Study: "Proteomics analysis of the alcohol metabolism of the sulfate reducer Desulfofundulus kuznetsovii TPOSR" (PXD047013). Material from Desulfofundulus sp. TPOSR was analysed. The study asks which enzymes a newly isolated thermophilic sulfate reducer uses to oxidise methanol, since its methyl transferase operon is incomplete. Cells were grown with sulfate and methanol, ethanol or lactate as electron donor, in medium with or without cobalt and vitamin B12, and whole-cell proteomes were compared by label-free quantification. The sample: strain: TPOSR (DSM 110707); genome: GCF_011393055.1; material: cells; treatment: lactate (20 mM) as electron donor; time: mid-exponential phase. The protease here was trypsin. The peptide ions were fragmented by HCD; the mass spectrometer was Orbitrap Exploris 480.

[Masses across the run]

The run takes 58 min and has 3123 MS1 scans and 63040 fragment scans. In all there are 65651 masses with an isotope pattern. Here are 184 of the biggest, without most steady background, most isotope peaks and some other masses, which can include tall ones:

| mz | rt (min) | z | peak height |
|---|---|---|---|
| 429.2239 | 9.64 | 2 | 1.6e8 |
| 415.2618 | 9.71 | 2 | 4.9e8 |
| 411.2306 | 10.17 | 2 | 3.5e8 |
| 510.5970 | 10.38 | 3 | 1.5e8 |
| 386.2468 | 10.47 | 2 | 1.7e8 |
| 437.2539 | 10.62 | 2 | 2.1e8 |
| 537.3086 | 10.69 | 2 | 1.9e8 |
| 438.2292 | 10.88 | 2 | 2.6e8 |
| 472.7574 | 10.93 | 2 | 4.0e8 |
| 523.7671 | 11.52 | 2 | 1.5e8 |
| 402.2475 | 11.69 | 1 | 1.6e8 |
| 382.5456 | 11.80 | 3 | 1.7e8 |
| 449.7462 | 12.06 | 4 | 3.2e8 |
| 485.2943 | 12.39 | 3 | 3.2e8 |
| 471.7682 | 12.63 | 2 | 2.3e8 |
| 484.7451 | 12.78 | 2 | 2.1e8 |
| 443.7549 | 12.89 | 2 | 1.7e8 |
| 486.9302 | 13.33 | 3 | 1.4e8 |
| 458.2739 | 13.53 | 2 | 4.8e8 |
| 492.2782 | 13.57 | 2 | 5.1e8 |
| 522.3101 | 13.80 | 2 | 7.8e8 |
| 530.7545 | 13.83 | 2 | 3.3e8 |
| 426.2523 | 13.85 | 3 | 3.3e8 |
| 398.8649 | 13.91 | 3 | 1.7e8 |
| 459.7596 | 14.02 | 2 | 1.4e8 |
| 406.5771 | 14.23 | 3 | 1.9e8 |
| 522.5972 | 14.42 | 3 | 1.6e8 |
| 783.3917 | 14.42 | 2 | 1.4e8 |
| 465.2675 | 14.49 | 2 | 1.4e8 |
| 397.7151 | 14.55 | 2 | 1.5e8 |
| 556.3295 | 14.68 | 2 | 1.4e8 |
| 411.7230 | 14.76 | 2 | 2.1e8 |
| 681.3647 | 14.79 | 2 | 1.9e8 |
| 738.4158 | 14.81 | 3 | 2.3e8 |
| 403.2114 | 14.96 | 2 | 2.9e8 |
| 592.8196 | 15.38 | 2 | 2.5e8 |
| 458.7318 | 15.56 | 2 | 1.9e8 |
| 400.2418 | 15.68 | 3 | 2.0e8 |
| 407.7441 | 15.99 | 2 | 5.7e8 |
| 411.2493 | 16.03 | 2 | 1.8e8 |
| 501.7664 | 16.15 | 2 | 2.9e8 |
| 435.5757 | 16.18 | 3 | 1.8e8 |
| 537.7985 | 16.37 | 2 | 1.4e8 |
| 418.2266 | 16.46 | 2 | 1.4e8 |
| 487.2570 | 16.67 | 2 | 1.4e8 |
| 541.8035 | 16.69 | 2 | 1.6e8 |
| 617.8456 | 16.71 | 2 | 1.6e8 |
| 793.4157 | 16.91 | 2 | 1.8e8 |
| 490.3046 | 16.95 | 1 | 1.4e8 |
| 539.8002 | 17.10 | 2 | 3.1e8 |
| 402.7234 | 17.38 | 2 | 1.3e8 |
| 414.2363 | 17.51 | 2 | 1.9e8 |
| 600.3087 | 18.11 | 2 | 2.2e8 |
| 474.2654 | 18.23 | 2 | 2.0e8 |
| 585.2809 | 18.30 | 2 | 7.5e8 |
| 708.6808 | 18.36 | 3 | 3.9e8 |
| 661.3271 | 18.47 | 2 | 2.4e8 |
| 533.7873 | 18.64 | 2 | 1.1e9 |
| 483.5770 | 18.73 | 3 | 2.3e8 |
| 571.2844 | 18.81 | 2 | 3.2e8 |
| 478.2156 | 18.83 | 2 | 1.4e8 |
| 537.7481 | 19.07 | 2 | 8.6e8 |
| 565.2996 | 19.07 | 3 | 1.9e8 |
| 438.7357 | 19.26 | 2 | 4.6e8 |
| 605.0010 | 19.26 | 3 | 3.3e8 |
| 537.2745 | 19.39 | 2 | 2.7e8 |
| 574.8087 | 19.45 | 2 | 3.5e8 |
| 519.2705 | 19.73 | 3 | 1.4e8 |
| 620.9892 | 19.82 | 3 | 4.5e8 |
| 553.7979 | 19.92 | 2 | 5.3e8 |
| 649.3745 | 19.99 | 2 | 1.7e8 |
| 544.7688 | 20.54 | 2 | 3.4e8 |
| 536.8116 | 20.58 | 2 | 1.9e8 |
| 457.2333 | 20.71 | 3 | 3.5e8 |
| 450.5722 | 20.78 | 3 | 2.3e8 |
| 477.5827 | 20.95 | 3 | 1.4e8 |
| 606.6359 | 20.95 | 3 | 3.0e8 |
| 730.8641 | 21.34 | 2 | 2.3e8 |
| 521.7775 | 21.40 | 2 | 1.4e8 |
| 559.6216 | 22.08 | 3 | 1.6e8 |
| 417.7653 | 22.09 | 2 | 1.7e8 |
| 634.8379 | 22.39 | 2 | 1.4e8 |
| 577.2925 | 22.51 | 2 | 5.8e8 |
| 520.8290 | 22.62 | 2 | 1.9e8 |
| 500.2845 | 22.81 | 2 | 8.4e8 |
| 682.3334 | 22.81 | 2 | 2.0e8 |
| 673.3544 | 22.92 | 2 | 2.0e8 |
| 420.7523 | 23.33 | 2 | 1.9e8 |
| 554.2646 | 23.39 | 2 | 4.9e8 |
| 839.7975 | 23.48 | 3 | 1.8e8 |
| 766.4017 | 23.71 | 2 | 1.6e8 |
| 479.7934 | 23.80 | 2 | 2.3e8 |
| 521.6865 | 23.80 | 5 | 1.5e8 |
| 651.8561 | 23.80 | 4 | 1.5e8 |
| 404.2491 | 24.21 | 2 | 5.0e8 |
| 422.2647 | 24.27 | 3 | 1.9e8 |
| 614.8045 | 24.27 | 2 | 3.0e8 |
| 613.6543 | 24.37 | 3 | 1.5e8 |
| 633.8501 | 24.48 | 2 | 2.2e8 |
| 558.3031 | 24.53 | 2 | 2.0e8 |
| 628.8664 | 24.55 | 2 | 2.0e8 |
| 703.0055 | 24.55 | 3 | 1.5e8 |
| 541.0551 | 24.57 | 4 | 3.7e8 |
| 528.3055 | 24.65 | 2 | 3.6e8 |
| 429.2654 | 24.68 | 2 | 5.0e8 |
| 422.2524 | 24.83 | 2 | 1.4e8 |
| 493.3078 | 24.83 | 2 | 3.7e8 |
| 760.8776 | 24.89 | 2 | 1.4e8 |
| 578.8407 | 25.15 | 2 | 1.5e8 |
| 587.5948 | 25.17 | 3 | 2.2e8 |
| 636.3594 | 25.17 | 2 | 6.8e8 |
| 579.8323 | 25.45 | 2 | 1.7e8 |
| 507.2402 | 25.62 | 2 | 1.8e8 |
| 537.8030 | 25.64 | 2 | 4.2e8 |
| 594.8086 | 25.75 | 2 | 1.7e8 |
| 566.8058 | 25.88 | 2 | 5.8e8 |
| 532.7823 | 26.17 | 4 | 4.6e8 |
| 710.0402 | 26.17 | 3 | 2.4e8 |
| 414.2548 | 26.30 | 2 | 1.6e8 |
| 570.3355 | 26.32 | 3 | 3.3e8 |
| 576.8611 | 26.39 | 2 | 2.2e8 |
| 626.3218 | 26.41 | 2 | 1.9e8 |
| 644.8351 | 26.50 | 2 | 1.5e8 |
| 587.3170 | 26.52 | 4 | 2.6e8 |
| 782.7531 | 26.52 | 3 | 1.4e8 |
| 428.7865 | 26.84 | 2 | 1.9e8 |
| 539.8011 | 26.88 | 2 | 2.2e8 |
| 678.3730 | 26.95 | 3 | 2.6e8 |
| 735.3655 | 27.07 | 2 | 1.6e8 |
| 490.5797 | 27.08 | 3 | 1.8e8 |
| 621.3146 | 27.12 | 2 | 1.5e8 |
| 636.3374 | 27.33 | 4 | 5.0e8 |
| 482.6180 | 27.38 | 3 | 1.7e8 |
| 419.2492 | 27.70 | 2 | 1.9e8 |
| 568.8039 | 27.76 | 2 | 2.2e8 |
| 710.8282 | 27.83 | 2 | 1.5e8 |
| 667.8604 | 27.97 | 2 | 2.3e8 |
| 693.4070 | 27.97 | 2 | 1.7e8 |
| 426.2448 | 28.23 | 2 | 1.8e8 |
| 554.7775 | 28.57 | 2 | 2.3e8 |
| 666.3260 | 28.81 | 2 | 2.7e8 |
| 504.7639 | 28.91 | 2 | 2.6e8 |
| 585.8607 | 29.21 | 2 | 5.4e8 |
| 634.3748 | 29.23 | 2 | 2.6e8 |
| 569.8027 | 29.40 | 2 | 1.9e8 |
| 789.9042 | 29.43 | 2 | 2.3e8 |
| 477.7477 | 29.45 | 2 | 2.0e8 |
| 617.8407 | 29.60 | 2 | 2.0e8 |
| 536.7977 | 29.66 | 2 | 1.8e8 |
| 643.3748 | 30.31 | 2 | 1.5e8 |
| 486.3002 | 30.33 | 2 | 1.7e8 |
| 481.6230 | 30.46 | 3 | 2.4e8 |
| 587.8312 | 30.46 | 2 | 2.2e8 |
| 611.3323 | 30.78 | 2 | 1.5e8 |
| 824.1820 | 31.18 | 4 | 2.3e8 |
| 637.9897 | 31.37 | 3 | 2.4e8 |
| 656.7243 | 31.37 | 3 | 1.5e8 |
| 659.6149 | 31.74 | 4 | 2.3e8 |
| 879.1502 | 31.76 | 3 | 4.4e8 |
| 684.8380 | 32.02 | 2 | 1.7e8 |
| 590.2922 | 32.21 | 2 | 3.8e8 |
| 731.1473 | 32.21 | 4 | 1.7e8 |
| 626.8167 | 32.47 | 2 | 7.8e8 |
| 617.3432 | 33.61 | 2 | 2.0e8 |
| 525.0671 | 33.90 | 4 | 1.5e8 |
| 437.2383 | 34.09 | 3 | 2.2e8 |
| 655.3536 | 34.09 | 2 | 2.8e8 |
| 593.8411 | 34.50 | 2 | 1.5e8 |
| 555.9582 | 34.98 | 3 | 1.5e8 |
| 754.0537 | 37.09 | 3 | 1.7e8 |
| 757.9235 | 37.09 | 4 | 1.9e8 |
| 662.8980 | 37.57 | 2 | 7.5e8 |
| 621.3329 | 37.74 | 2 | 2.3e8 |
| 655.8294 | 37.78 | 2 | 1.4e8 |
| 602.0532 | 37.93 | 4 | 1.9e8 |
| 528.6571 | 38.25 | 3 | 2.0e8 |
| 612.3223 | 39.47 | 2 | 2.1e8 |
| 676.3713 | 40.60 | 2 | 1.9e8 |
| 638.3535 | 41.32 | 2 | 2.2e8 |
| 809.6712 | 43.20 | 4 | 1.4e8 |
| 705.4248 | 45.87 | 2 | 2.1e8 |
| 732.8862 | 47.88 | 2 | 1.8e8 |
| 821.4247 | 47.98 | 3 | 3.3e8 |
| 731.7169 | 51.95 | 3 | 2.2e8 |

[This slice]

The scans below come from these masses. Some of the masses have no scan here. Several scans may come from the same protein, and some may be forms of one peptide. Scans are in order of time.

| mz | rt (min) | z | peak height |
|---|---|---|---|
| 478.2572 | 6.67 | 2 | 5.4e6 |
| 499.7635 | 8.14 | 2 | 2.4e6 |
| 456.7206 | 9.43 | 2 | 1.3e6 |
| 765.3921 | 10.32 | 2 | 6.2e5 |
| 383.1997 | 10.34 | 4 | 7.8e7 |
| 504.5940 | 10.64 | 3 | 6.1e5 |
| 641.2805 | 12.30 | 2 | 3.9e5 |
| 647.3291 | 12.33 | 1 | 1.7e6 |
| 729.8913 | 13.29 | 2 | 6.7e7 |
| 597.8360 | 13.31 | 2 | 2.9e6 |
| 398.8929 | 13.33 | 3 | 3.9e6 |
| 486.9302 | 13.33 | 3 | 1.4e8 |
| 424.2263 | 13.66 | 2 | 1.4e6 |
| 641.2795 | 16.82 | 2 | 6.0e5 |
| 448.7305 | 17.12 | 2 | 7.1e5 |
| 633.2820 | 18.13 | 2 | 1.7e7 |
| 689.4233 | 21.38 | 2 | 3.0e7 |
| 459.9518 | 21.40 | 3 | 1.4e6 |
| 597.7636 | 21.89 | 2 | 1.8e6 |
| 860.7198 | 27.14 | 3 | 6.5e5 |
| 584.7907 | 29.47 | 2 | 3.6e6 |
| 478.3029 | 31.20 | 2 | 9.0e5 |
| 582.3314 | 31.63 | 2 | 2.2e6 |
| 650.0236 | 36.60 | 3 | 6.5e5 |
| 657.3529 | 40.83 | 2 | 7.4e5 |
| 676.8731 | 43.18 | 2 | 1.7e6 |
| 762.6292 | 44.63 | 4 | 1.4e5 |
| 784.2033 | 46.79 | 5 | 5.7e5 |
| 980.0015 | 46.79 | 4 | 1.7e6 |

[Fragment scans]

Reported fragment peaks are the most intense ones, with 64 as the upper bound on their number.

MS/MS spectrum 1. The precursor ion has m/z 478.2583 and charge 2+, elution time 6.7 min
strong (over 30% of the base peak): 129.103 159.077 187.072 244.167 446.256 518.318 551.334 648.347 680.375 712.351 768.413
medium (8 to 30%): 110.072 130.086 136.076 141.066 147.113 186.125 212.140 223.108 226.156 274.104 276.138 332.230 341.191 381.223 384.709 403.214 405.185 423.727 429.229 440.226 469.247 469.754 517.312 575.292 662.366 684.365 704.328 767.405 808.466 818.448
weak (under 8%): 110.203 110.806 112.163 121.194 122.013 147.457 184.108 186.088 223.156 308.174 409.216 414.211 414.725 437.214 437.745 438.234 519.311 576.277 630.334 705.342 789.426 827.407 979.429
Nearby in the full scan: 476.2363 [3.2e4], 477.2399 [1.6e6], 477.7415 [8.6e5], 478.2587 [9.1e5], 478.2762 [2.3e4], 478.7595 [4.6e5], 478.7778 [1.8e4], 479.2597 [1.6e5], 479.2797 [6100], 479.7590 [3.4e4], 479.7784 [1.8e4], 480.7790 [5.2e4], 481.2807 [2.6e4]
Possible peptides:
1. M(ox)KEGIHPK	almost certain
Protein: Large ribosomal subunit protein bL31 (rpmE, A0A6N7ISL4, Desulfofundulus thermobenzoicus)
Annotation:
| m/z | ion |
|---|---|
| 147.113 | y1 +K |
| 244.167 | y2 +P |
| 381.223 | y3 +H |
| 551.334 | y5 +GI |
| 680.375 | y6 +E |
| 808.466 | y7 +K |
| 276.138 | b2 +M(ox)K |
| 405.185 | b3 +E |
| 575.292 | b5 +GI |
| 712.351 | b6 +H |
| 129.103 | y1-H2O |
| 130.086 | y1-NH3 |
| 226.156 | y2-H2O |
| 662.366 | y6-H2O |
| 212.140 | b2-CH4SO |
| 648.347 | b6-CH4SO |
| 446.256 | prec-CH4SO 2+ |
| 469.247 | prec-H2O 2+ |
| 308.174 | internal GIH |
| 437.214 | internal EGIH |
| 110.072 | imm H |

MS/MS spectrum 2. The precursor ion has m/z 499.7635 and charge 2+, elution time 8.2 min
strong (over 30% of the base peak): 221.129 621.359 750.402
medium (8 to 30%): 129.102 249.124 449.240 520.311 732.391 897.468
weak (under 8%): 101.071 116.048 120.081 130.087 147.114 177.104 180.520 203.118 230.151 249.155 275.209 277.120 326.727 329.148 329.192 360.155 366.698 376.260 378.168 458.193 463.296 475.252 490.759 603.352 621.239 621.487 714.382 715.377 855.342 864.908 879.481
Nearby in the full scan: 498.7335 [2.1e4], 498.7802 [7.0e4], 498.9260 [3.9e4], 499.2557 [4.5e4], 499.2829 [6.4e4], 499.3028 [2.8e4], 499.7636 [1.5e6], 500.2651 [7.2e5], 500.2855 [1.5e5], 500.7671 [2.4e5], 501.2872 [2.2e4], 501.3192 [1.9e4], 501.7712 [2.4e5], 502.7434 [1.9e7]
Possible peptides:
1. TFETGSTKK	almost certain
Protein: Large ribosomal subunit protein bL31 (rpmE, A0A6N7ISL4, Desulfofundulus thermobenzoicus)
Annotation:
| m/z | ion |
|---|---|
| 147.114 | y1 +K |
| 275.209 | y2 +K |
| 376.260 | y3 +T |
| 463.296 | y4 +S |
| 520.311 | y5 +G |
| 621.359 | y6 +T |
| 750.402 | y7 +E |
| 897.468 | y8 +F |
| 449.240 | y8 2+ |
| 249.124 | b2 +TF |
| 378.168 | b3 +E |
| 129.102 | y1-H2O |
| 130.087 | y1-NH3 |
| 603.352 | y6-H2O |
| 732.391 | y7-H2O |
| 366.698 | y7-H2O 2+ |
| 360.155 | b3-H2O |
| 221.129 | a2 |
| 490.759 | prec-H2O 2+ |
| 230.151 | internal TK |
| 277.120 | internal FE |
| 120.081 | imm F |

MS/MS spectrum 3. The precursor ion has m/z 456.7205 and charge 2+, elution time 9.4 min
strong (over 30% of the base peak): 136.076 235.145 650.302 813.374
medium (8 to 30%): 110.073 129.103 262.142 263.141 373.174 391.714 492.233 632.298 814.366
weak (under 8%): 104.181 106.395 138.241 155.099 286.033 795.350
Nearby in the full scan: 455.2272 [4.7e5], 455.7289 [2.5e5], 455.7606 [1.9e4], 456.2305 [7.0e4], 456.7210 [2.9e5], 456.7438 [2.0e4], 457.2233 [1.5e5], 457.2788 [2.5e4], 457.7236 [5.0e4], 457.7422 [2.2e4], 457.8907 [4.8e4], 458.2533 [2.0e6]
Possible peptides:
1. VYGTTEDK	almost certain
Protein: sulfate adenylyltransferase (SAMN02745219_03055, A0A1M6L4S9, Desulfofundulus thermosubterraneus)
Annotation:
| m/z | ion |
|---|---|
| 262.142 | y2 +DK |
| 492.233 | y4 +TE |
| 650.302 | y6 +GT |
| 813.374 | y7 +Y |
| 263.141 | b2 +VY |
| 129.103 | y1-H2O |
| 373.174 | y3-H2O |
| 632.298 | y6-H2O |
| 795.350 | y7-H2O |
| 235.145 | a2 |
| 136.076 | imm Y |

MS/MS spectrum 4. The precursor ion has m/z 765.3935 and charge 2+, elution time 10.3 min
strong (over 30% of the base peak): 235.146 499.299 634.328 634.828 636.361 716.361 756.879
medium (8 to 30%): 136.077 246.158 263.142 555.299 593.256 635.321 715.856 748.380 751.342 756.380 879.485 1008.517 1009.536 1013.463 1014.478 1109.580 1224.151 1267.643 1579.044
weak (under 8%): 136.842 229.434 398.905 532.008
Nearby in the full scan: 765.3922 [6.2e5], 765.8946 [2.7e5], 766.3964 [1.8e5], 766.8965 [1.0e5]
Compared with scan 3, this peptide measures about 617.35 Da heavier. Recurring here: that scan's b2. Moved by the same mass: scan 3's y2 to 879.485 (y8 here), y4 to 1109.580 (y10 here), y6 to 1267.643 (y12 here).
Possible peptides:
1. VYGTTEDKHPGVAR	almost certain
Protein: sulfate adenylyltransferase (SAMN02745219_03055, A0A1M6L4S9, Desulfofundulus thermosubterraneus)
Annotation:
| m/z | ion |
|---|---|
| 246.158 | y2 +AR |
| 499.299 | y5 +PGV |
| 636.361 | y6 +H |
| 879.485 | y8 +DK |
| 1008.517 | y9 +E |
| 1109.580 | y10 +T |
| 555.299 | y10 2+ |
| 1267.643 | y12 +GT |
| 634.328 | y12 2+ |
| 715.856 | y13 2+ +Y |
| 263.142 | b2 +VY |
| 1013.463 | b9-H2O |
| 1014.478 | b9-NH3 |
| 235.146 | a2 |
| 756.380 | prec-H2O 2+ |
| 756.879 | prec-NH3 2+ |
| 136.077 | imm Y |
| 634.828 | y12 2+ M+1 |

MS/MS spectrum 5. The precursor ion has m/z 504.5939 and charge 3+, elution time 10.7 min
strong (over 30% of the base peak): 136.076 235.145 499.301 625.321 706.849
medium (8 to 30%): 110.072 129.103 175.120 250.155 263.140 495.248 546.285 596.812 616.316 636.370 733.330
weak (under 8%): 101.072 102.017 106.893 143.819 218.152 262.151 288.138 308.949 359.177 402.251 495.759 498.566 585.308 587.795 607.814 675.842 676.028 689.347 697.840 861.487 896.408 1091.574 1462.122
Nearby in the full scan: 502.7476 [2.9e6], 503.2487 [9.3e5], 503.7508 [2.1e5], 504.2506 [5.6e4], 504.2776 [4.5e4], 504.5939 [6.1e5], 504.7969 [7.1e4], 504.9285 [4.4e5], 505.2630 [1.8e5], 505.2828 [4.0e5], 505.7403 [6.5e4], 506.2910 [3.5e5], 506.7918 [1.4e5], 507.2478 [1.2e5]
Compared with scan 4, this peptide measures about 18.01 Da lighter. Shared peaks include scan 4's b2 and y5. Shifted by that mass, divided by the ion's charge: that scan's y10 to 1091.574, y10 2+ to 546.285, y12 2+ to 625.321, y13 2+ to 706.849.
Possible peptides:
1. VYGTTED(-h2o)KHPGVAR	more likely than not
2. VYGTTE(-h2o)DKHPGVAR	less likely
3. VYGTT(-h2o)EDKHPGVAR	less likely
Protein: sulfate adenylyltransferase (SAMN02745219_03055, A0A1M6L4S9, Desulfofundulus thermosubterraneus)
Annotation (best match):
| m/z | ion |
|---|---|
| 175.120 | y1 +R |
| 402.251 | y4 +GVA |
| 499.301 | y5 +P |
| 250.155 | y5 2+ |
| 495.759 | y9 2+ |
| 1091.574 | y10 +T |
| 546.285 | y10 2+ |
| 596.812 | y11 2+ +T |
| 625.321 | y12 2+ +G |
| 706.849 | y13 2+ +Y |
| 263.140 | b2 +VY |
| 616.316 | y12-H2O 2+ |
| 697.840 | y13-H2O 2+ |
| 235.145 | a2 |
| 110.072 | imm H |
| 136.076 | imm Y |

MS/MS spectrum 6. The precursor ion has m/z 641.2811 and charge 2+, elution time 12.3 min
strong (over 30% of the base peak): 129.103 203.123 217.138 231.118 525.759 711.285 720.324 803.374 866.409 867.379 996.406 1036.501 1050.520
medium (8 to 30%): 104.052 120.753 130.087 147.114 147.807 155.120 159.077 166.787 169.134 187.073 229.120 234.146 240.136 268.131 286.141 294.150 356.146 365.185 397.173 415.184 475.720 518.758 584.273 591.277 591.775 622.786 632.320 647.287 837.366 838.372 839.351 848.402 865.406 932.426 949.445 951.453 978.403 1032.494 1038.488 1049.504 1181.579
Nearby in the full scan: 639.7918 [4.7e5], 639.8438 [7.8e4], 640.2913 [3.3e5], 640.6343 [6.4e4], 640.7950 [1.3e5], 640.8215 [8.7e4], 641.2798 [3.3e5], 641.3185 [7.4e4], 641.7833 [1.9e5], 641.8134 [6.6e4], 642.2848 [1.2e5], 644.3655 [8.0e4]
Possible peptides:
1. ADVEGVC(pam)NEM(ox)K	almost certain
Protein: sulfate adenylyltransferase (SAMN02745219_03055, A0A1M6L4S9, Desulfofundulus thermosubterraneus)
Annotation:
| m/z | ion |
|---|---|
| 147.114 | y1 +K |
| 294.150 | y2 +M(ox) |
| 711.285 | y5 +C(pam)NE |
| 356.146 | y5 2+ |
| 867.379 | y7 +GV |
| 187.073 | b2 +AD |
| 286.141 | b3 +V |
| 415.184 | b4 +E |
| 129.103 | y1-H2O |
| 130.087 | y1-NH3 |
| 647.287 | y5-CH4SO |
| 803.374 | y7-CH4SO |
| 932.426 | y8-CH4SO |
| 978.403 | y8-H2O |
| 268.131 | b3-H2O |
| 397.173 | b4-H2O |
| 159.077 | a2 |
| 104.052 | imm M |

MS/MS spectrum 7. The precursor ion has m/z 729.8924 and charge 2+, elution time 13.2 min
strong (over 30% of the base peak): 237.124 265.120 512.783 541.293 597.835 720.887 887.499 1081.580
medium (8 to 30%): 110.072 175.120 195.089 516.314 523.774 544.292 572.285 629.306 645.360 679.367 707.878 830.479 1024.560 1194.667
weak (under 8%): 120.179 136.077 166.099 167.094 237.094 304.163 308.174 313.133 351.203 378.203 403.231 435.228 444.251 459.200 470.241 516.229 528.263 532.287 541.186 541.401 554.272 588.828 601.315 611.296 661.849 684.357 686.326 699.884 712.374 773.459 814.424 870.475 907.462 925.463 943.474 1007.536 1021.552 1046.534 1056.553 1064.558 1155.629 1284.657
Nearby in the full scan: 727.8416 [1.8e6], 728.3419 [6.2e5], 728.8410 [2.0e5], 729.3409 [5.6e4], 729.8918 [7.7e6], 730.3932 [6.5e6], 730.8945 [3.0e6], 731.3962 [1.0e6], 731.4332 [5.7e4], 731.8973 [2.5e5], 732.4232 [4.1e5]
Possible peptides:
1. TYIGHGGKEIVER	almost certain
Protein: sulfate adenylyltransferase (SAMN02745219_03055, A0A1M6L4S9, Desulfofundulus thermosubterraneus)
Annotation:
| m/z | ion |
|---|---|
| 175.120 | y1 +R |
| 304.163 | y2 +E |
| 403.231 | y3 +V |
| 516.314 | y4 +I |
| 645.360 | y5 +E |
| 773.459 | y6 +K |
| 830.479 | y7 +G |
| 887.499 | y8 +G |
| 444.251 | y8 2+ |
| 1024.560 | y9 +H |
| 512.783 | y9 2+ |
| 1081.580 | y10 +G |
| 541.293 | y10 2+ |
| 1194.667 | y11 +I |
| 597.835 | y11 2+ |
| 679.367 | y12 2+ +Y |
| 265.120 | b2 +TY |
| 378.203 | b3 +I |
| 435.228 | b4 +G |
| 572.285 | b5 +H |
| 629.306 | b6 +G |
| 686.326 | b7 +G |
| 814.424 | b8 +K |
| 943.474 | b9 +E |
| 1056.553 | b10 +I |
| 1155.629 | b11 +V |
| 1284.657 | b12 +E |
| 870.475 | y8-NH3 |
| 1007.536 | y9-NH3 |
| 1064.558 | y10-NH3 |
| 532.287 | y10-H2O 2+ |
| 588.828 | y11-H2O 2+ |
| 554.272 | b5-H2O |
| 611.296 | b6-H2O |
| 925.463 | b9-H2O |
| 237.124 | a2 |
| 544.292 | a5 |
| 601.315 | a6 |
| 720.887 | prec-H2O 2+ |
| 167.094 | internal GH-CO |
| 195.089 | internal GH |
| 308.174 | internal IGH |
| 110.072 | imm H |
| 136.077 | imm Y |

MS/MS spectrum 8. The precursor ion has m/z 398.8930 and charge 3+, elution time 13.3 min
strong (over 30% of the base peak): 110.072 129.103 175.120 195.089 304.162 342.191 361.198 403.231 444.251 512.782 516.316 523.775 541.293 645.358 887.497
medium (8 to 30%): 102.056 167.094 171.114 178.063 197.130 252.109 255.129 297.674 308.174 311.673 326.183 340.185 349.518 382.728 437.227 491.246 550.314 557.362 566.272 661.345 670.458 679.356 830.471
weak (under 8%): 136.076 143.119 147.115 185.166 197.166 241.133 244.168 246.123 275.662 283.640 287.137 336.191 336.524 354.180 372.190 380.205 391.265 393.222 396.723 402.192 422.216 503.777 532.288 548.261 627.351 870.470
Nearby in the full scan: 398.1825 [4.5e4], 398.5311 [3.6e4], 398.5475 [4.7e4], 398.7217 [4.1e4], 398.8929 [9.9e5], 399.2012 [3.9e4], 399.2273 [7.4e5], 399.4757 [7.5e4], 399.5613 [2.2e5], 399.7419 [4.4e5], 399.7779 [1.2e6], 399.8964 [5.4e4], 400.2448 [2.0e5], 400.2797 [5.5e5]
Compared with scan 7, this peptide measures about 264.11 Da lighter. Shared peaks include scan 7's y3, y4, y5, y7, y8, y8 2+, y9 2+ and y10 2+. Moved by the same mass: scan 7's b4 to 171.114 (b2 here), b5 to 308.174 (b3 here), b7 to 422.216 (b5 here), b8 to 550.314 (b6 here), b9 to 679.356 (b7 here).
Possible peptides:
1. IGHGGKEIVER	almost certain
Protein: sulfate adenylyltransferase (SAMN02745219_03055, A0A1M6L4S9, Desulfofundulus thermosubterraneus)
Annotation:
| m/z | ion |
|---|---|
| 175.120 | y1 +R |
| 304.162 | y2 +E |
| 403.231 | y3 +V |
| 516.316 | y4 +I |
| 645.358 | y5 +E |
| 830.471 | y7 +GK |
| 887.497 | y8 +G |
| 444.251 | y8 2+ |
| 512.782 | y9 2+ +H |
| 342.191 | y9 3+ |
| 541.293 | y10 2+ +G |
| 361.198 | y10 3+ |
| 171.114 | b2 +IG |
| 308.174 | b3 +H |
| 422.216 | b5 +GG |
| 550.314 | b6 +K |
| 275.662 | b6 2+ |
| 679.356 | b7 +E |
| 340.185 | b7 2+ |
| 396.723 | b8 2+ +I |
| 287.137 | y2-NH3 |
| 627.351 | y5-H2O |
| 870.470 | y8-NH3 |
| 503.777 | y9-H2O 2+ |
| 532.288 | y10-H2O 2+ |
| 661.345 | b7-H2O |
| 143.119 | a2 |
| 393.222 | prec-NH3 3+ |
| 167.094 | internal GH-CO |
| 195.089 | internal GH |
| 252.109 | internal GHG |
| 372.190 | internal GGKE |
| 380.205 | internal HGGK |
| 102.056 | imm E |
| 110.072 | imm H |

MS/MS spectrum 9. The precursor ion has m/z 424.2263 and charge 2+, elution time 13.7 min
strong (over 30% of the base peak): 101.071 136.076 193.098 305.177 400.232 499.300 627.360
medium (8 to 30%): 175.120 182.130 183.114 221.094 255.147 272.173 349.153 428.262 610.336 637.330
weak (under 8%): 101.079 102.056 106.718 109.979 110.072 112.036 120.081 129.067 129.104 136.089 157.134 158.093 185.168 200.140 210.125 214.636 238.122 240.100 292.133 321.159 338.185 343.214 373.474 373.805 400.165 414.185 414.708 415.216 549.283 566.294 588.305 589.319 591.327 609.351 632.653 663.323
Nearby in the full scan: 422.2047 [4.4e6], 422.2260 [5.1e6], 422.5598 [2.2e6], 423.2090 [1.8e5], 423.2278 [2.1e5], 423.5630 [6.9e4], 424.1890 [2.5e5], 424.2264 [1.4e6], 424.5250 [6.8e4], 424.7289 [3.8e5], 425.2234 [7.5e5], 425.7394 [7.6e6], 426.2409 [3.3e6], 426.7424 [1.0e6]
Possible peptides:
1. GYQVGAPR	almost certain
Protein: 4-hydroxy-tetrahydrodipicolinate synthase (dapA, A0A1M6B6J5, Desulfofundulus thermosubterraneus)
Annotation:
| m/z | ion |
|---|---|
| 175.120 | y1 +R |
| 272.173 | y2 +P |
| 343.214 | y3 +A |
| 400.232 | y4 +G |
| 499.300 | y5 +V |
| 627.360 | y6 +Q |
| 221.094 | b2 +GY |
| 349.153 | b3 +Q |
| 158.093 | y1-NH3 |
| 255.147 | y2-NH3 |
| 610.336 | y6-NH3 |
| 193.098 | a2 |
| 321.159 | a3 |
| 129.067 | internal GA |
| 292.133 | internal YQ |
| 101.071 | imm Q |
| 136.076 | imm Y |

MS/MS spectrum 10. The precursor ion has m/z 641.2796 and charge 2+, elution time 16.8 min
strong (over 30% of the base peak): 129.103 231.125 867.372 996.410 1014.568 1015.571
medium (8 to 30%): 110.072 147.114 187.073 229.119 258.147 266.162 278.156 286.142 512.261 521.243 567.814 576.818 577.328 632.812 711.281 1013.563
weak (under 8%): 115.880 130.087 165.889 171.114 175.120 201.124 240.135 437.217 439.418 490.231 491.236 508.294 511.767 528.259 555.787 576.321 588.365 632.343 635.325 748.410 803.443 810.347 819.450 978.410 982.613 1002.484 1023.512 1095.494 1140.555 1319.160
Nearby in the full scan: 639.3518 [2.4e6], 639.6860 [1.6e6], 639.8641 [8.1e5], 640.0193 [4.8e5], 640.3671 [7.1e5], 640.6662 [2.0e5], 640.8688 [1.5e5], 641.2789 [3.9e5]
The same precursor as scan 6, but 5 min later. Recurring here: scan 6's b2, b3, y1, y5 and y7.
Possible peptides:
1. ADVEGVC(pam)NEM(ox)K	almost certain
Protein: sulfate adenylyltransferase (SAMN02745219_03055, A0A1M6L4S9, Desulfofundulus thermosubterraneus)
Annotation:
| m/z | ion |
|---|---|
| 147.114 | y1 +K |
| 711.281 | y5 |
| 810.347 | y6 +V |
| 867.372 | y7 +G |
| 996.410 | y8 +E |
| 1095.494 | y9 +V |
| 187.073 | b2 +AD |
| 286.142 | b3 +V |
| 129.103 | y1-H2O |
| 130.087 | y1-NH3 |
| 978.410 | y8-H2O |
| 258.147 | a3 |

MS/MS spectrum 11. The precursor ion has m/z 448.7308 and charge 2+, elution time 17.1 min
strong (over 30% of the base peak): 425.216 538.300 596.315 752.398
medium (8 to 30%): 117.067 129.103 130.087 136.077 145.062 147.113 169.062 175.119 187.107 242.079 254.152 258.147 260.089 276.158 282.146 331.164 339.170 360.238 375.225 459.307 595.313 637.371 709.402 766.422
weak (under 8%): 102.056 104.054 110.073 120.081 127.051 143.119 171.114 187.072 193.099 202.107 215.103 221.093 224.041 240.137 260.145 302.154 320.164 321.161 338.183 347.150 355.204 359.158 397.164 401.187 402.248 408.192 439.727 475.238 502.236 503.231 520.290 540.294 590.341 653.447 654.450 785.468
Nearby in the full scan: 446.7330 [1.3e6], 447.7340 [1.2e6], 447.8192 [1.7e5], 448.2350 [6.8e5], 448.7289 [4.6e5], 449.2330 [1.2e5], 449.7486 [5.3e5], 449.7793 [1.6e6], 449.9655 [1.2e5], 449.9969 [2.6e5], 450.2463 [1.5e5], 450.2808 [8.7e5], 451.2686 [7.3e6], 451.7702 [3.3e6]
Possible peptides:
1. GSDVISYR	almost certain
Protein: Mini-ribonuclease 3 (mrnC, A0A1M6G3L5, Desulfofundulus thermosubterraneus)
Annotation:
| m/z | ion |
|---|---|
| 175.119 | y1 +R |
| 338.183 | y2 +Y |
| 425.216 | y3 +S |
| 538.300 | y4 +I |
| 637.371 | y5 +V |
| 752.398 | y6 +D |
| 145.062 | b2 +GS |
| 260.089 | b3 +D |
| 359.158 | b4 +V |
| 321.161 | y2-NH3 |
| 408.192 | y3-NH3 |
| 520.290 | y4-H2O |
| 127.051 | b2-H2O |
| 242.079 | b3-H2O |
| 117.067 | a2 |
| 331.164 | a4 |
| 439.727 | prec-H2O 2+ |
| 187.107 | internal DV-CO |
| 215.103 | internal DV |
| 136.077 | imm Y |

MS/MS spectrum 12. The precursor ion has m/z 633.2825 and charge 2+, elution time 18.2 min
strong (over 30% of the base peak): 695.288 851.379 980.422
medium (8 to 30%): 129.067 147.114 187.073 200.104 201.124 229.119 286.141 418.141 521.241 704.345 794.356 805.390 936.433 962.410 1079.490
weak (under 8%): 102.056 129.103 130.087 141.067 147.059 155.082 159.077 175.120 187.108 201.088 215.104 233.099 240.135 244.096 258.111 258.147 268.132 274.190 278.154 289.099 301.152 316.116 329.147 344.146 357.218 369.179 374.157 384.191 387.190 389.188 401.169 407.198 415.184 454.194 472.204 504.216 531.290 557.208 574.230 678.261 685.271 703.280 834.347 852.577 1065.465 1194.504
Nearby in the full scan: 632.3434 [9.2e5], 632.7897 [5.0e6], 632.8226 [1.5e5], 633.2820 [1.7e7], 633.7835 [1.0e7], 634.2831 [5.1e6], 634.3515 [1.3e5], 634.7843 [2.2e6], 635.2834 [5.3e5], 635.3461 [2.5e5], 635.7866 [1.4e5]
Against scan 10, this peptide measures about 15.99 Da lighter. Recurring here: scan 10's b2, b3 and y1. Moved by the same mass: that scan's y5 to 695.288, y6 to 794.356, y7 to 851.379, y8 to 980.422, y9 to 1079.490.
Possible peptides:
1. ADVEGVC(pam)NEMK	almost certain
Protein: sulfate adenylyltransferase (SAMN02745219_03055, A0A1M6L4S9, Desulfofundulus thermosubterraneus)
Annotation:
| m/z | ion |
|---|---|
| 147.114 | y1 +K |
| 278.154 | y2 +M |
| 407.198 | y3 +E |
| 521.241 | y4 +N |
| 695.288 | y5 +C(pam) |
| 794.356 | y6 +V |
| 851.379 | y7 +G |
| 980.422 | y8 +E |
| 1079.490 | y9 +V |
| 187.073 | b2 +AD |
| 286.141 | b3 +V |
| 415.184 | b4 +E |
| 472.204 | b5 +G |
| 129.103 | y1-H2O |
| 130.087 | y1-NH3 |
| 389.188 | y3-H2O |
| 504.216 | y4-NH3 |
| 678.261 | y5-NH3 |
| 834.347 | y7-NH3 |
| 962.410 | y8-H2O |
| 268.132 | b3-H2O |
| 454.194 | b5-H2O |
| 159.077 | a2 |
| 258.147 | a3 |
| 387.190 | a4 |
| 187.108 | internal DV-CO |
| 201.124 | internal VE-CO |
| 215.104 | internal DV |
| 229.119 | internal VE |
| 244.096 | internal NE |
| 289.099 | internal C(pam)N |
| 344.146 | internal DVE |
| 401.169 | internal DVEG |
| 418.141 | internal C(pam)NE |
| 102.056 | imm E |

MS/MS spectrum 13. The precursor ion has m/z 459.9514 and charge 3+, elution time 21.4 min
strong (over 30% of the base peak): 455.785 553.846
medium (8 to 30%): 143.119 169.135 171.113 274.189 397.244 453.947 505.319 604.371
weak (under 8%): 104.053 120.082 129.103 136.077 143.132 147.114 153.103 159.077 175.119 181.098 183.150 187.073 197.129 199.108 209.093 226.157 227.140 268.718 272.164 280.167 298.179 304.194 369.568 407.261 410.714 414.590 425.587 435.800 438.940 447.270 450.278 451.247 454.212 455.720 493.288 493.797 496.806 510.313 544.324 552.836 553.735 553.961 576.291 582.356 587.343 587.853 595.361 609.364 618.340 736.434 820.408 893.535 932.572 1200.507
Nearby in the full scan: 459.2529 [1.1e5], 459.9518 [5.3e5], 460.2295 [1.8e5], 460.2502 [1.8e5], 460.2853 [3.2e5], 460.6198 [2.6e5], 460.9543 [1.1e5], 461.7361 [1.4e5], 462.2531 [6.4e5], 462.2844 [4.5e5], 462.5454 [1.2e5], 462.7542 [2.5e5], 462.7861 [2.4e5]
Possible peptides:
1. GLTPVPIRGQIAR	almost certain
Protein: sulfate adenylyltransferase (SAMN02745219_03055, A0A1M6L4S9, Desulfofundulus thermosubterraneus)
Annotation:
| m/z | ion |
|---|---|
| 175.119 | y1 +R |
| 544.324 | y5 |
| 407.261 | y7 2+ +IR |
| 455.785 | y8 2+ +P |
| 505.319 | y9 2+ +V |
| 553.846 | y10 2+ +P |
| 369.568 | y10 3+ |
| 604.371 | y11 2+ +T |
| 171.113 | b2 +GL |
| 272.164 | b3 +T |
| 893.535 | y8-NH3 |
| 447.270 | y8-NH3 2+ |
| 496.806 | y9-NH3 2+ |
| 595.361 | y11-H2O 2+ |
| 153.103 | b2-H2O |
| 450.278 | b5-H2O |
| 143.119 | a2 |
| 453.947 | prec-H2O 3+ |
| 169.135 | internal PV-CO |
| 181.098 | internal TP-H2O |
| 197.129 | internal PV |
| 199.108 | internal TP |
| 280.167 | internal TPV-H2O |
| 298.179 | internal TPV |

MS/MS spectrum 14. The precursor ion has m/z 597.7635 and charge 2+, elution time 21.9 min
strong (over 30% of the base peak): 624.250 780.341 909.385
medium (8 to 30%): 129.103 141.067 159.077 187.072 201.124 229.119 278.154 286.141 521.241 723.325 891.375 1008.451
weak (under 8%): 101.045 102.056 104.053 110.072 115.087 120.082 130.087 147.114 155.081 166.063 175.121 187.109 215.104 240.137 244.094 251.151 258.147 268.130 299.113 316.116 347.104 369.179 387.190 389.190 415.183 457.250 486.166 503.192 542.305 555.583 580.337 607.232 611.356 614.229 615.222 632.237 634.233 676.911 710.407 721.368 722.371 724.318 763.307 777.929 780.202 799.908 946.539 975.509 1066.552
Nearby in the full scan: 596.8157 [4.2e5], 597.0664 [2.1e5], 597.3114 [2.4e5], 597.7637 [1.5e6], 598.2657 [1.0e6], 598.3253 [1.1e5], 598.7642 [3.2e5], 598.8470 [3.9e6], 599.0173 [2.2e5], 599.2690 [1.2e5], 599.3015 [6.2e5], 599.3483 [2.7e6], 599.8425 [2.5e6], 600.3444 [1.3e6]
Against scan 12, this peptide measures about 71.04 Da lighter. Recurring here: that scan's b2, b3, b4, y1, y2 and y4. Moved by the same mass: scan 12's y5 to 624.250, y6 to 723.325, y7 to 780.341, y8 to 909.385, y9 to 1008.451.
Possible peptides:
1. ADVEGVCNEMK	almost certain
Protein: sulfate adenylyltransferase (SAMN02745219_03055, A0A1M6L4S9, Desulfofundulus thermosubterraneus)
Annotation:
| m/z | ion |
|---|---|
| 147.114 | y1 +K |
| 278.154 | y2 +M |
| 521.241 | y4 +NE |
| 624.250 | y5 +C |
| 723.325 | y6 +V |
| 780.341 | y7 +G |
| 909.385 | y8 +E |
| 1008.451 | y9 +V |
| 187.072 | b2 +AD |
| 286.141 | b3 +V |
| 415.183 | b4 +E |
| 129.103 | y1-H2O |
| 130.087 | y1-NH3 |
| 389.190 | y3-H2O |
| 763.307 | y7-NH3 |
| 891.375 | y8-H2O |
| 268.130 | b3-H2O |
| 159.077 | a2 |
| 258.147 | a3 |
| 387.190 | a4 |
| 187.109 | internal DV-CO |
| 201.124 | internal VE-CO |
| 215.104 | internal DV |
| 229.119 | internal VE |
| 244.094 | internal NE |
| 347.104 | internal CNE |
| 102.056 | imm E |
| 104.053 | imm M |

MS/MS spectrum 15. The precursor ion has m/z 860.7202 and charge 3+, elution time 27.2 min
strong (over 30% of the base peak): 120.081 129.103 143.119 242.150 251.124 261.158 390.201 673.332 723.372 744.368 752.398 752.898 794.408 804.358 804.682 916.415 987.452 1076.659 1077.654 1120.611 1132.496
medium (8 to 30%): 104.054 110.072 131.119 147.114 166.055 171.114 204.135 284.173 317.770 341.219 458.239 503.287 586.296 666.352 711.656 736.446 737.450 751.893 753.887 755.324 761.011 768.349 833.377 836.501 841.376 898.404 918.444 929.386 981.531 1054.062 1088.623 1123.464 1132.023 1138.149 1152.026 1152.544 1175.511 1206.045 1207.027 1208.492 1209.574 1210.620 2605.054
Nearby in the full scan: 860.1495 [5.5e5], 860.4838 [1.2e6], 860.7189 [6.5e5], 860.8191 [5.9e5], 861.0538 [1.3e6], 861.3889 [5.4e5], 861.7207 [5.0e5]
Possible peptides: unknown

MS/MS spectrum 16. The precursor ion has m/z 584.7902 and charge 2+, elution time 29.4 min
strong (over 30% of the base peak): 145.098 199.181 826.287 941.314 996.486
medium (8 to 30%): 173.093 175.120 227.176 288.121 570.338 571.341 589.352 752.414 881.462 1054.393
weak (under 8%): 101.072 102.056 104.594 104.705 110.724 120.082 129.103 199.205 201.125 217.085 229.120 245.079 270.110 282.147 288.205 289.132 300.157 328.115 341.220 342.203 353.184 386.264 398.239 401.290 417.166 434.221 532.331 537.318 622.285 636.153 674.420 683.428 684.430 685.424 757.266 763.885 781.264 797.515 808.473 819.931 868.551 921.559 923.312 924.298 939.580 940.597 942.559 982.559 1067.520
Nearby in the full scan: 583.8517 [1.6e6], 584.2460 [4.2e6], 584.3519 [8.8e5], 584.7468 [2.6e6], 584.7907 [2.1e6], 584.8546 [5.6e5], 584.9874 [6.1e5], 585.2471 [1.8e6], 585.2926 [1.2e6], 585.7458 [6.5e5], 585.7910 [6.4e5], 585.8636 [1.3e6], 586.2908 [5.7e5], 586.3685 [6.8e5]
Possible peptides:
1. TADEYGMLLR	almost certain
Protein: Type III pantothenate kinase (coaX, A0A1M6JX74, Desulfofundulus thermosubterraneus)
Annotation:
| m/z | ion |
|---|---|
| 175.120 | y1 +R |
| 288.205 | y2 +L |
| 401.290 | y3 +L |
| 532.331 | y4 +M |
| 589.352 | y5 +G |
| 752.414 | y6 +Y |
| 881.462 | y7 +E |
| 996.486 | y8 +D |
| 1067.520 | y9 +A |
| 173.093 | b2 +TA |
| 288.121 | b3 +D |
| 417.166 | b4 +E |
| 270.110 | b3-H2O |
| 145.098 | a2 |
| 102.056 | imm E |
Probably mixed in: LLDSGHFAVTAEIGPPK [z=3] - b2 227.176, y3 341.220, b3 342.203, y4 398.239, y10 982.559

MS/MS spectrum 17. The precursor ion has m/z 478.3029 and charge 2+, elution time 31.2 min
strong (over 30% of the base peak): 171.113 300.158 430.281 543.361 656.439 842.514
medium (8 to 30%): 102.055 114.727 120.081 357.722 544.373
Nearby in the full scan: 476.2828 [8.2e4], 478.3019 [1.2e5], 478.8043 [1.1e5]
Possible peptides:
1. LGEILALAR	almost certain
Protein: Mini-ribonuclease 3 (mrnC, A0A1M6G3L5, Desulfofundulus thermosubterraneus)
Annotation:
| m/z | ion |
|---|---|
| 430.281 | y4 |
| 543.361 | y5 +L |
| 656.439 | y6 +I |
| 842.514 | y8 +GE |
| 171.113 | b2 +LG |
| 300.158 | b3 +E |
| 102.055 | imm E |

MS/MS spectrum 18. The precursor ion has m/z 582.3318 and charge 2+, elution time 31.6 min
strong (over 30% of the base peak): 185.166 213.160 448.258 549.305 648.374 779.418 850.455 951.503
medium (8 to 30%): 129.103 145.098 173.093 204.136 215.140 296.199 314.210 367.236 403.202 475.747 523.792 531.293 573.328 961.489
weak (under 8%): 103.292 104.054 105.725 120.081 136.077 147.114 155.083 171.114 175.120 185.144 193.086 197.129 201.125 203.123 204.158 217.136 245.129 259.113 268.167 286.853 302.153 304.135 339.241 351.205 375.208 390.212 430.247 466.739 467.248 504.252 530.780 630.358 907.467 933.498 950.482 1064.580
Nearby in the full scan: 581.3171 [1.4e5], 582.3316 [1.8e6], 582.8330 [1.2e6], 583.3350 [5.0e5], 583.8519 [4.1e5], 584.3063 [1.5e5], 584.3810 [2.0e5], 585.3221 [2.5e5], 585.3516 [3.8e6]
Possible peptides:
1. VLTAMVTPFGK	almost certain
Protein: 4-hydroxy-tetrahydrodipicolinate synthase (dapA, A0A1M6B6J5, Desulfofundulus thermosubterraneus)
Annotation:
| m/z | ion |
|---|---|
| 147.114 | y1 +K |
| 204.136 | y2 +G |
| 351.205 | y3 +F |
| 448.258 | y4 +P |
| 549.305 | y5 +T |
| 648.374 | y6 +V |
| 779.418 | y7 +M |
| 390.212 | y7 2+ |
| 850.455 | y8 +A |
| 951.503 | y9 +T |
| 1064.580 | y10 +L |
| 213.160 | b2 +VL |
| 314.210 | b3 +T |
| 129.103 | y1-H2O |
| 430.247 | y4-H2O |
| 531.293 | y5-H2O |
| 630.358 | y6-H2O |
| 933.498 | y9-H2O |
| 467.248 | y9-H2O 2+ |
| 523.792 | y10-H2O 2+ |
| 296.199 | b3-H2O |
| 367.236 | b4-H2O |
| 185.166 | a2 |
| 573.328 | prec-H2O 2+ |
| 145.098 | internal TA-CO |
| 155.083 | internal TA-H2O |
| 173.093 | internal TA |
| 197.129 | internal LT-H2O |
| 201.125 | internal VT |
| 215.140 | internal LT |
| 217.136 | internal PF-CO |
| 245.129 | internal PF |
| 302.153 | internal AMV |
| 304.135 | internal TAM |
| 403.202 | internal TAMV |
| 104.054 | imm M |
| 120.081 | imm F |

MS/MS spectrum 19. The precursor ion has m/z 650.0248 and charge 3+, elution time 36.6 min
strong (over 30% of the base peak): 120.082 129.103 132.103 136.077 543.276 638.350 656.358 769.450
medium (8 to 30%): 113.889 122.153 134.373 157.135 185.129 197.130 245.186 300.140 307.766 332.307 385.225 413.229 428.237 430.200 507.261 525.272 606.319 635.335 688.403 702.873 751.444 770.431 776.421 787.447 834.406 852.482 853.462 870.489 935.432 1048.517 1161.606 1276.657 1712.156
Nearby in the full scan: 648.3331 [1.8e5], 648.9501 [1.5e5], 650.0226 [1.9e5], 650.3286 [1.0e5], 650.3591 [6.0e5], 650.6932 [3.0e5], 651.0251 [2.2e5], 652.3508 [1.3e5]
Possible peptides:
1. EGDKLLLTYQDKPMAIL	almost certain
Protein: sulfate adenylyltransferase (SAMN02745219_03055, A0A1M6L4S9, Desulfofundulus thermosubterraneus)
Annotation:
| m/z | ion |
|---|---|
| 132.103 | y1 +L |
| 245.186 | y2 +I |
| 787.447 | y7 |
| 430.200 | b4 |
| 543.276 | b5 +L |
| 656.358 | b6 +L |
| 769.450 | b7 +L |
| 385.225 | b7 2+ |
| 870.489 | b8 +T |
| 1161.606 | b10 +YQ |
| 1276.657 | b11 +D |
| 702.873 | b12 2+ +K |
| 525.272 | b5-H2O |
| 638.350 | b6-H2O |
| 751.444 | b7-H2O |
| 852.482 | b8-H2O |
| 853.462 | b8-NH3 |
| 157.135 | internal AI-CO |
| 185.129 | internal AI |
| 300.140 | internal PMA |
| 136.077 | imm Y |

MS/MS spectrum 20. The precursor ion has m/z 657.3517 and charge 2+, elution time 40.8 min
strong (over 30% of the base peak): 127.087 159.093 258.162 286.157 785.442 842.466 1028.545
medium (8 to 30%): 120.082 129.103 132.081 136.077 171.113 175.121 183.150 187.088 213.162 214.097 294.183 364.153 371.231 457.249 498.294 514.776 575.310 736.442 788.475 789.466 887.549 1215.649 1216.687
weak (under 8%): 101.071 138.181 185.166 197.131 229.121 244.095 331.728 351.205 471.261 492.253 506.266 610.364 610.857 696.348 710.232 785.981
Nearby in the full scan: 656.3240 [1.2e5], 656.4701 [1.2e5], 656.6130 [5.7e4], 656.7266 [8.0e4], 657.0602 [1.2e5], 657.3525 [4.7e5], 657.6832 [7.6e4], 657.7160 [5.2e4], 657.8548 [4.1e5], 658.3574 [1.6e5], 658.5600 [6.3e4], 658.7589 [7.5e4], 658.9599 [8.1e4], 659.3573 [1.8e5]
Possible peptides:
1. VWWGPIGEELK	highly likely
Protein: DctP family TRAP transporter solute-binding subunit (GFC01_00345, A0A6N7IM54, Desulfofundulus thermobenzoicus)
Annotation:
| m/z | ion |
|---|---|
| 575.310 | y5 |
| 785.442 | y7 +PI |
| 842.466 | y8 +G |
| 1028.545 | y9 +W |
| 514.776 | y9 2+ |
| 286.157 | b2 +VW |
| 129.103 | y1-H2O |
| 371.231 | y3-H2O |
| 506.266 | y9-NH3 2+ |
| 258.162 | a2 |
| 171.113 | internal IG |
| 159.093 | imm W |

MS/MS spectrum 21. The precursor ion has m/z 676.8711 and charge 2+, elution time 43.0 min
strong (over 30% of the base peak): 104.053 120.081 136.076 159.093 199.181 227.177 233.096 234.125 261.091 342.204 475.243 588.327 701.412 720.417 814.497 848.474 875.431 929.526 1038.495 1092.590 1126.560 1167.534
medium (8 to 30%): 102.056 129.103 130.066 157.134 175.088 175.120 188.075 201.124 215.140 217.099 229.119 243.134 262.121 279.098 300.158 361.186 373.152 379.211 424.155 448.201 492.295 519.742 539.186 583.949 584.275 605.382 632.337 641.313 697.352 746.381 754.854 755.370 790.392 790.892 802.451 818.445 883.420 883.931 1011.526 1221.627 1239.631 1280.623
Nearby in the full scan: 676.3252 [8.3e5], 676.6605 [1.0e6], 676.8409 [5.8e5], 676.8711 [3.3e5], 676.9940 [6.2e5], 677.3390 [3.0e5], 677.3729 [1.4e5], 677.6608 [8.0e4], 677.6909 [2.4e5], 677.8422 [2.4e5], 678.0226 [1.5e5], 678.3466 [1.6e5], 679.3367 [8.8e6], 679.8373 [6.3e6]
Possible peptides:
1. LLDYQDIIFGR	almost certain
Protein: Stage 0 sporulation protein A homolog (GFC01_14820, A0A6N7IVF5, Desulfofundulus thermobenzoicus)
Annotation:
| m/z | ion |
|---|---|
| 175.120 | y1 +R |
| 379.211 | y3 +FG |
| 492.295 | y4 +I |
| 605.382 | y5 +I |
| 720.417 | y6 +D |
| 848.474 | y7 +Q |
| 1011.526 | y8 +Y |
| 1126.560 | y9 +D |
| 227.177 | b2 +LL |
| 342.204 | b3 +D |
| 1221.627 | y10-H2O |
| 199.181 | a2 |
| 120.081 | imm F |
| 136.076 | imm Y |
Probably mixed in: NFWADLLEYEQEKGER [z=3] - b2 262.121, y3 361.186, b3 448.201, y6 746.381, y7 875.431, y8 1038.495, y9 1167.534, y10 1280.623

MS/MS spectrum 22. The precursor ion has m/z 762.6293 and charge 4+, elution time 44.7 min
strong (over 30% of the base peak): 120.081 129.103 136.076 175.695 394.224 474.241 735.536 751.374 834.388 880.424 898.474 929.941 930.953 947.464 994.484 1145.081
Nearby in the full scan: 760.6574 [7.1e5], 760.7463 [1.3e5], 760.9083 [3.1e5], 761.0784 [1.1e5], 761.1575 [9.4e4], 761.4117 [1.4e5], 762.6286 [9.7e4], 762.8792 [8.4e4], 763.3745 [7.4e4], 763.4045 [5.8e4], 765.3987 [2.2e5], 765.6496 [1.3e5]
Possible peptides:
1. YQDKPMAILEVEEIFTYDKQEMAQK	highly likely
Protein: sulfate adenylyltransferase (SAMN02745219_03055, A0A1M6L4S9, Desulfofundulus thermosubterraneus)
Annotation:
| m/z | ion |
|---|---|
| 751.374 | y12 2+ |
| 880.424 | y14 2+ +EE |
| 929.941 | y15 2+ +V |
| 994.484 | y16 2+ +E |
| 834.388 | b7 |
| 947.464 | b8 +I |
| 474.241 | b8 2+ |
| 129.103 | y1-H2O |
| 120.081 | imm F |
| 136.076 | imm Y |

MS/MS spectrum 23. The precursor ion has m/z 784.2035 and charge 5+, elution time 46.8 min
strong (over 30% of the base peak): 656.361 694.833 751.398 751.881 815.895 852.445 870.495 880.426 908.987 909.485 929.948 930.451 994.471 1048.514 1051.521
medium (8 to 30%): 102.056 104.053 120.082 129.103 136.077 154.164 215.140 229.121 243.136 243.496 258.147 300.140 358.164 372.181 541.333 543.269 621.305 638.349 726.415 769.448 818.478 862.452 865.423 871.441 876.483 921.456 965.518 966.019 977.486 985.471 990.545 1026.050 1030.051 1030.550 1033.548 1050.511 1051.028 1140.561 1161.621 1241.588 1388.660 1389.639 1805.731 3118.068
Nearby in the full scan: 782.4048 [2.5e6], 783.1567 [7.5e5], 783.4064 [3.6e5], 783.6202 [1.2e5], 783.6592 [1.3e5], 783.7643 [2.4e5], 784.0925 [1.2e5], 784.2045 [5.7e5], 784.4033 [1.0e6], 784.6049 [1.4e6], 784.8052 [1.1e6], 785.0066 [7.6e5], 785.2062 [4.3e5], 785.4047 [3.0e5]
Relative to scan 22, this peptide measures about 869.49 Da heavier. The peaks in common include that scan's y14 2+, y15 2+ and y16 2+. Moved by the same mass, divided by the ion's charge: that scan's b8 2+ to 908.987 (b16 2+ here).
Possible peptides:
1. EGDKLLLTYQDKPMAILEVEEIFTYDKQEMAQK	almost certain
Protein: sulfate adenylyltransferase (SAMN02745219_03055, A0A1M6L4S9, Desulfofundulus thermosubterraneus)
Annotation:
| m/z | ion |
|---|---|
| 862.452 | y7 |
| 977.486 | y8 +D |
| 1241.588 | y10 +TY |
| 621.305 | y10 2+ |
| 1388.660 | y11 +F |
| 694.833 | y11 2+ |
| 815.895 | y13 2+ +EI |
| 880.426 | y14 2+ +E |
| 929.948 | y15 2+ +V |
| 994.471 | y16 2+ +E |
| 1051.028 | y17 2+ +L |
| 543.269 | b5 |
| 656.361 | b6 +L |
| 769.448 | b7 +L |
| 870.495 | b8 +T |
| 1033.548 | b9 +Y |
| 1161.621 | b10 +Q |
| 751.398 | b13 2+ +DKP |
| 852.445 | b15 2+ +MA |
| 908.987 | b16 2+ +I |
| 965.518 | b17 2+ +L |
| 1030.051 | b18 2+ +E |
| 129.103 | y1-H2O |
| 258.147 | y2-NH3 |
| 985.471 | y16-H2O 2+ |
| 638.349 | b6-H2O |
| 102.056 | a1 |
| 215.140 | internal LT |
| 229.121 | internal EV |
| 243.136 | internal LE |
| 300.140 | internal PMA |
| 358.164 | internal EVE |
| 372.181 | internal EEI |
| 104.053 | imm M |
| 120.082 | imm F |
| 136.077 | imm Y |
| 909.485 | b16 2+ M+1 |
| 930.451 | y15 2+ M+1 |
| 966.019 | b17 2+ M+1 |
| 1030.550 | b18 2+ M+1 |
| 1051.521 | y17 2+ M+1 |

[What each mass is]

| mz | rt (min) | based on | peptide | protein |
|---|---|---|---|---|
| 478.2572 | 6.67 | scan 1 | M(ox)KEGIHPK | rpmE |
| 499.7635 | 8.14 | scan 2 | TFETGSTKK | rpmE |
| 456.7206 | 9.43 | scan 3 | VYGTTEDK | sulfate adenylyltransferase (A0A1M6L4S9) |
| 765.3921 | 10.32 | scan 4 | VYGTTEDKHPGVAR | sulfate adenylyltransferase (A0A1M6L4S9) |
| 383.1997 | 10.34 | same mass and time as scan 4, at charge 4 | VYGTTEDKHPGVAR | sulfate adenylyltransferase (A0A1M6L4S9) |
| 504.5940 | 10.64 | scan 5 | VYGTTED(-h2o)KHPGVAR (site uncertain) | sulfate adenylyltransferase (A0A1M6L4S9) |
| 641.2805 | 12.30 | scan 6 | ADVEGVC(pam)NEM(ox)K | sulfate adenylyltransferase (A0A1M6L4S9) |
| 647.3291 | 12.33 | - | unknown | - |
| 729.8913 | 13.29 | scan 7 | TYIGHGGKEIVER | sulfate adenylyltransferase (A0A1M6L4S9) |
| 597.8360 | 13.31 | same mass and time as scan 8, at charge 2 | IGHGGKEIVER | sulfate adenylyltransferase (A0A1M6L4S9) |
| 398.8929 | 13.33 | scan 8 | IGHGGKEIVER | sulfate adenylyltransferase (A0A1M6L4S9) |
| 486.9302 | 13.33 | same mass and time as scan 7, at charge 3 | TYIGHGGKEIVER | sulfate adenylyltransferase (A0A1M6L4S9) |
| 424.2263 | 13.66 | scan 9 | GYQVGAPR | dapA |
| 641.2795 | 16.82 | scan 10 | ADVEGVC(pam)NEM(ox)K | sulfate adenylyltransferase (A0A1M6L4S9) |
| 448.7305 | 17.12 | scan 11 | GSDVISYR | mrnC |
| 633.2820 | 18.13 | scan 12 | ADVEGVC(pam)NEMK | sulfate adenylyltransferase (A0A1M6L4S9) |
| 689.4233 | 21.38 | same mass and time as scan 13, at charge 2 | GLTPVPIRGQIAR | sulfate adenylyltransferase (A0A1M6L4S9) |
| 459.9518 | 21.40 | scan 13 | GLTPVPIRGQIAR | sulfate adenylyltransferase (A0A1M6L4S9) |
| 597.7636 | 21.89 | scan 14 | ADVEGVCNEMK | sulfate adenylyltransferase (A0A1M6L4S9) |
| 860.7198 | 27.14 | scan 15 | unknown | - |
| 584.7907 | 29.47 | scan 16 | TADEYGMLLR | coaX |
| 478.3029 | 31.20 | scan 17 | LGEILALAR | mrnC |
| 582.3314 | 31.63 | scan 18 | VLTAMVTPFGK | dapA |
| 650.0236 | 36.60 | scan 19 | EGDKLLLTYQDKPMAIL | sulfate adenylyltransferase (A0A1M6L4S9) |
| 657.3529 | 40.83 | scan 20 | VWWGPIGEELK | DctP family TRAP transporter solute-binding subunit (A0A6N7IM54) |
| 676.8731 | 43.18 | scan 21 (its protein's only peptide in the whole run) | LLDYQDIIFGR | Stage 0 sporulation protein A homolog (A0A6N7IVF5) (rests on one peptide) |
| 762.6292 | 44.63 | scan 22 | YQDKPMAILEVEEIFTYDKQEMAQK | sulfate adenylyltransferase (A0A1M6L4S9) |
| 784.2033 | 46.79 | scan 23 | EGDKLLLTYQDKPMAILEVEEIFTYDKQEMAQK | sulfate adenylyltransferase (A0A1M6L4S9) |
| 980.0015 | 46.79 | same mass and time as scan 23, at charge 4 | EGDKLLLTYQDKPMAILEVEEIFTYDKQEMAQK | sulfate adenylyltransferase (A0A1M6L4S9) |

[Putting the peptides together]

- Scans 1 and 2: 2 peptides of Large ribosomal subunit protein bL31 (rpmE, A0A6N7ISL4, Desulfofundulus thermobenzoicus). These scans cover residues 1-8 and 21-29 of its 66 residues.
- Scans 3, 4, 5, 6, 7, 8, 10, 12, 13, 14, 19, 22 and 23: 9 peptides of sulfate adenylyltransferase (SAMN02745219_03055, A0A1M6L4S9, Desulfofundulus thermosubterraneus). These scans cover residues 2-14, 27-39, 59-69 and 96-142 of its 420 residues.
- Scans 9 and 18: 2 peptides of 4-hydroxy-tetrahydrodipicolinate synthase (dapA, A0A1M6B6J5, Desulfofundulus thermosubterraneus). These scans cover residues 8-18 and 263-270 of its 294 residues.
- Scans 11 and 17: 2 peptides of Mini-ribonuclease 3 (mrnC, A0A1M6G3L5, Desulfofundulus thermosubterraneus). These scans cover residues 95-102 and 123-131 of its 138 residues.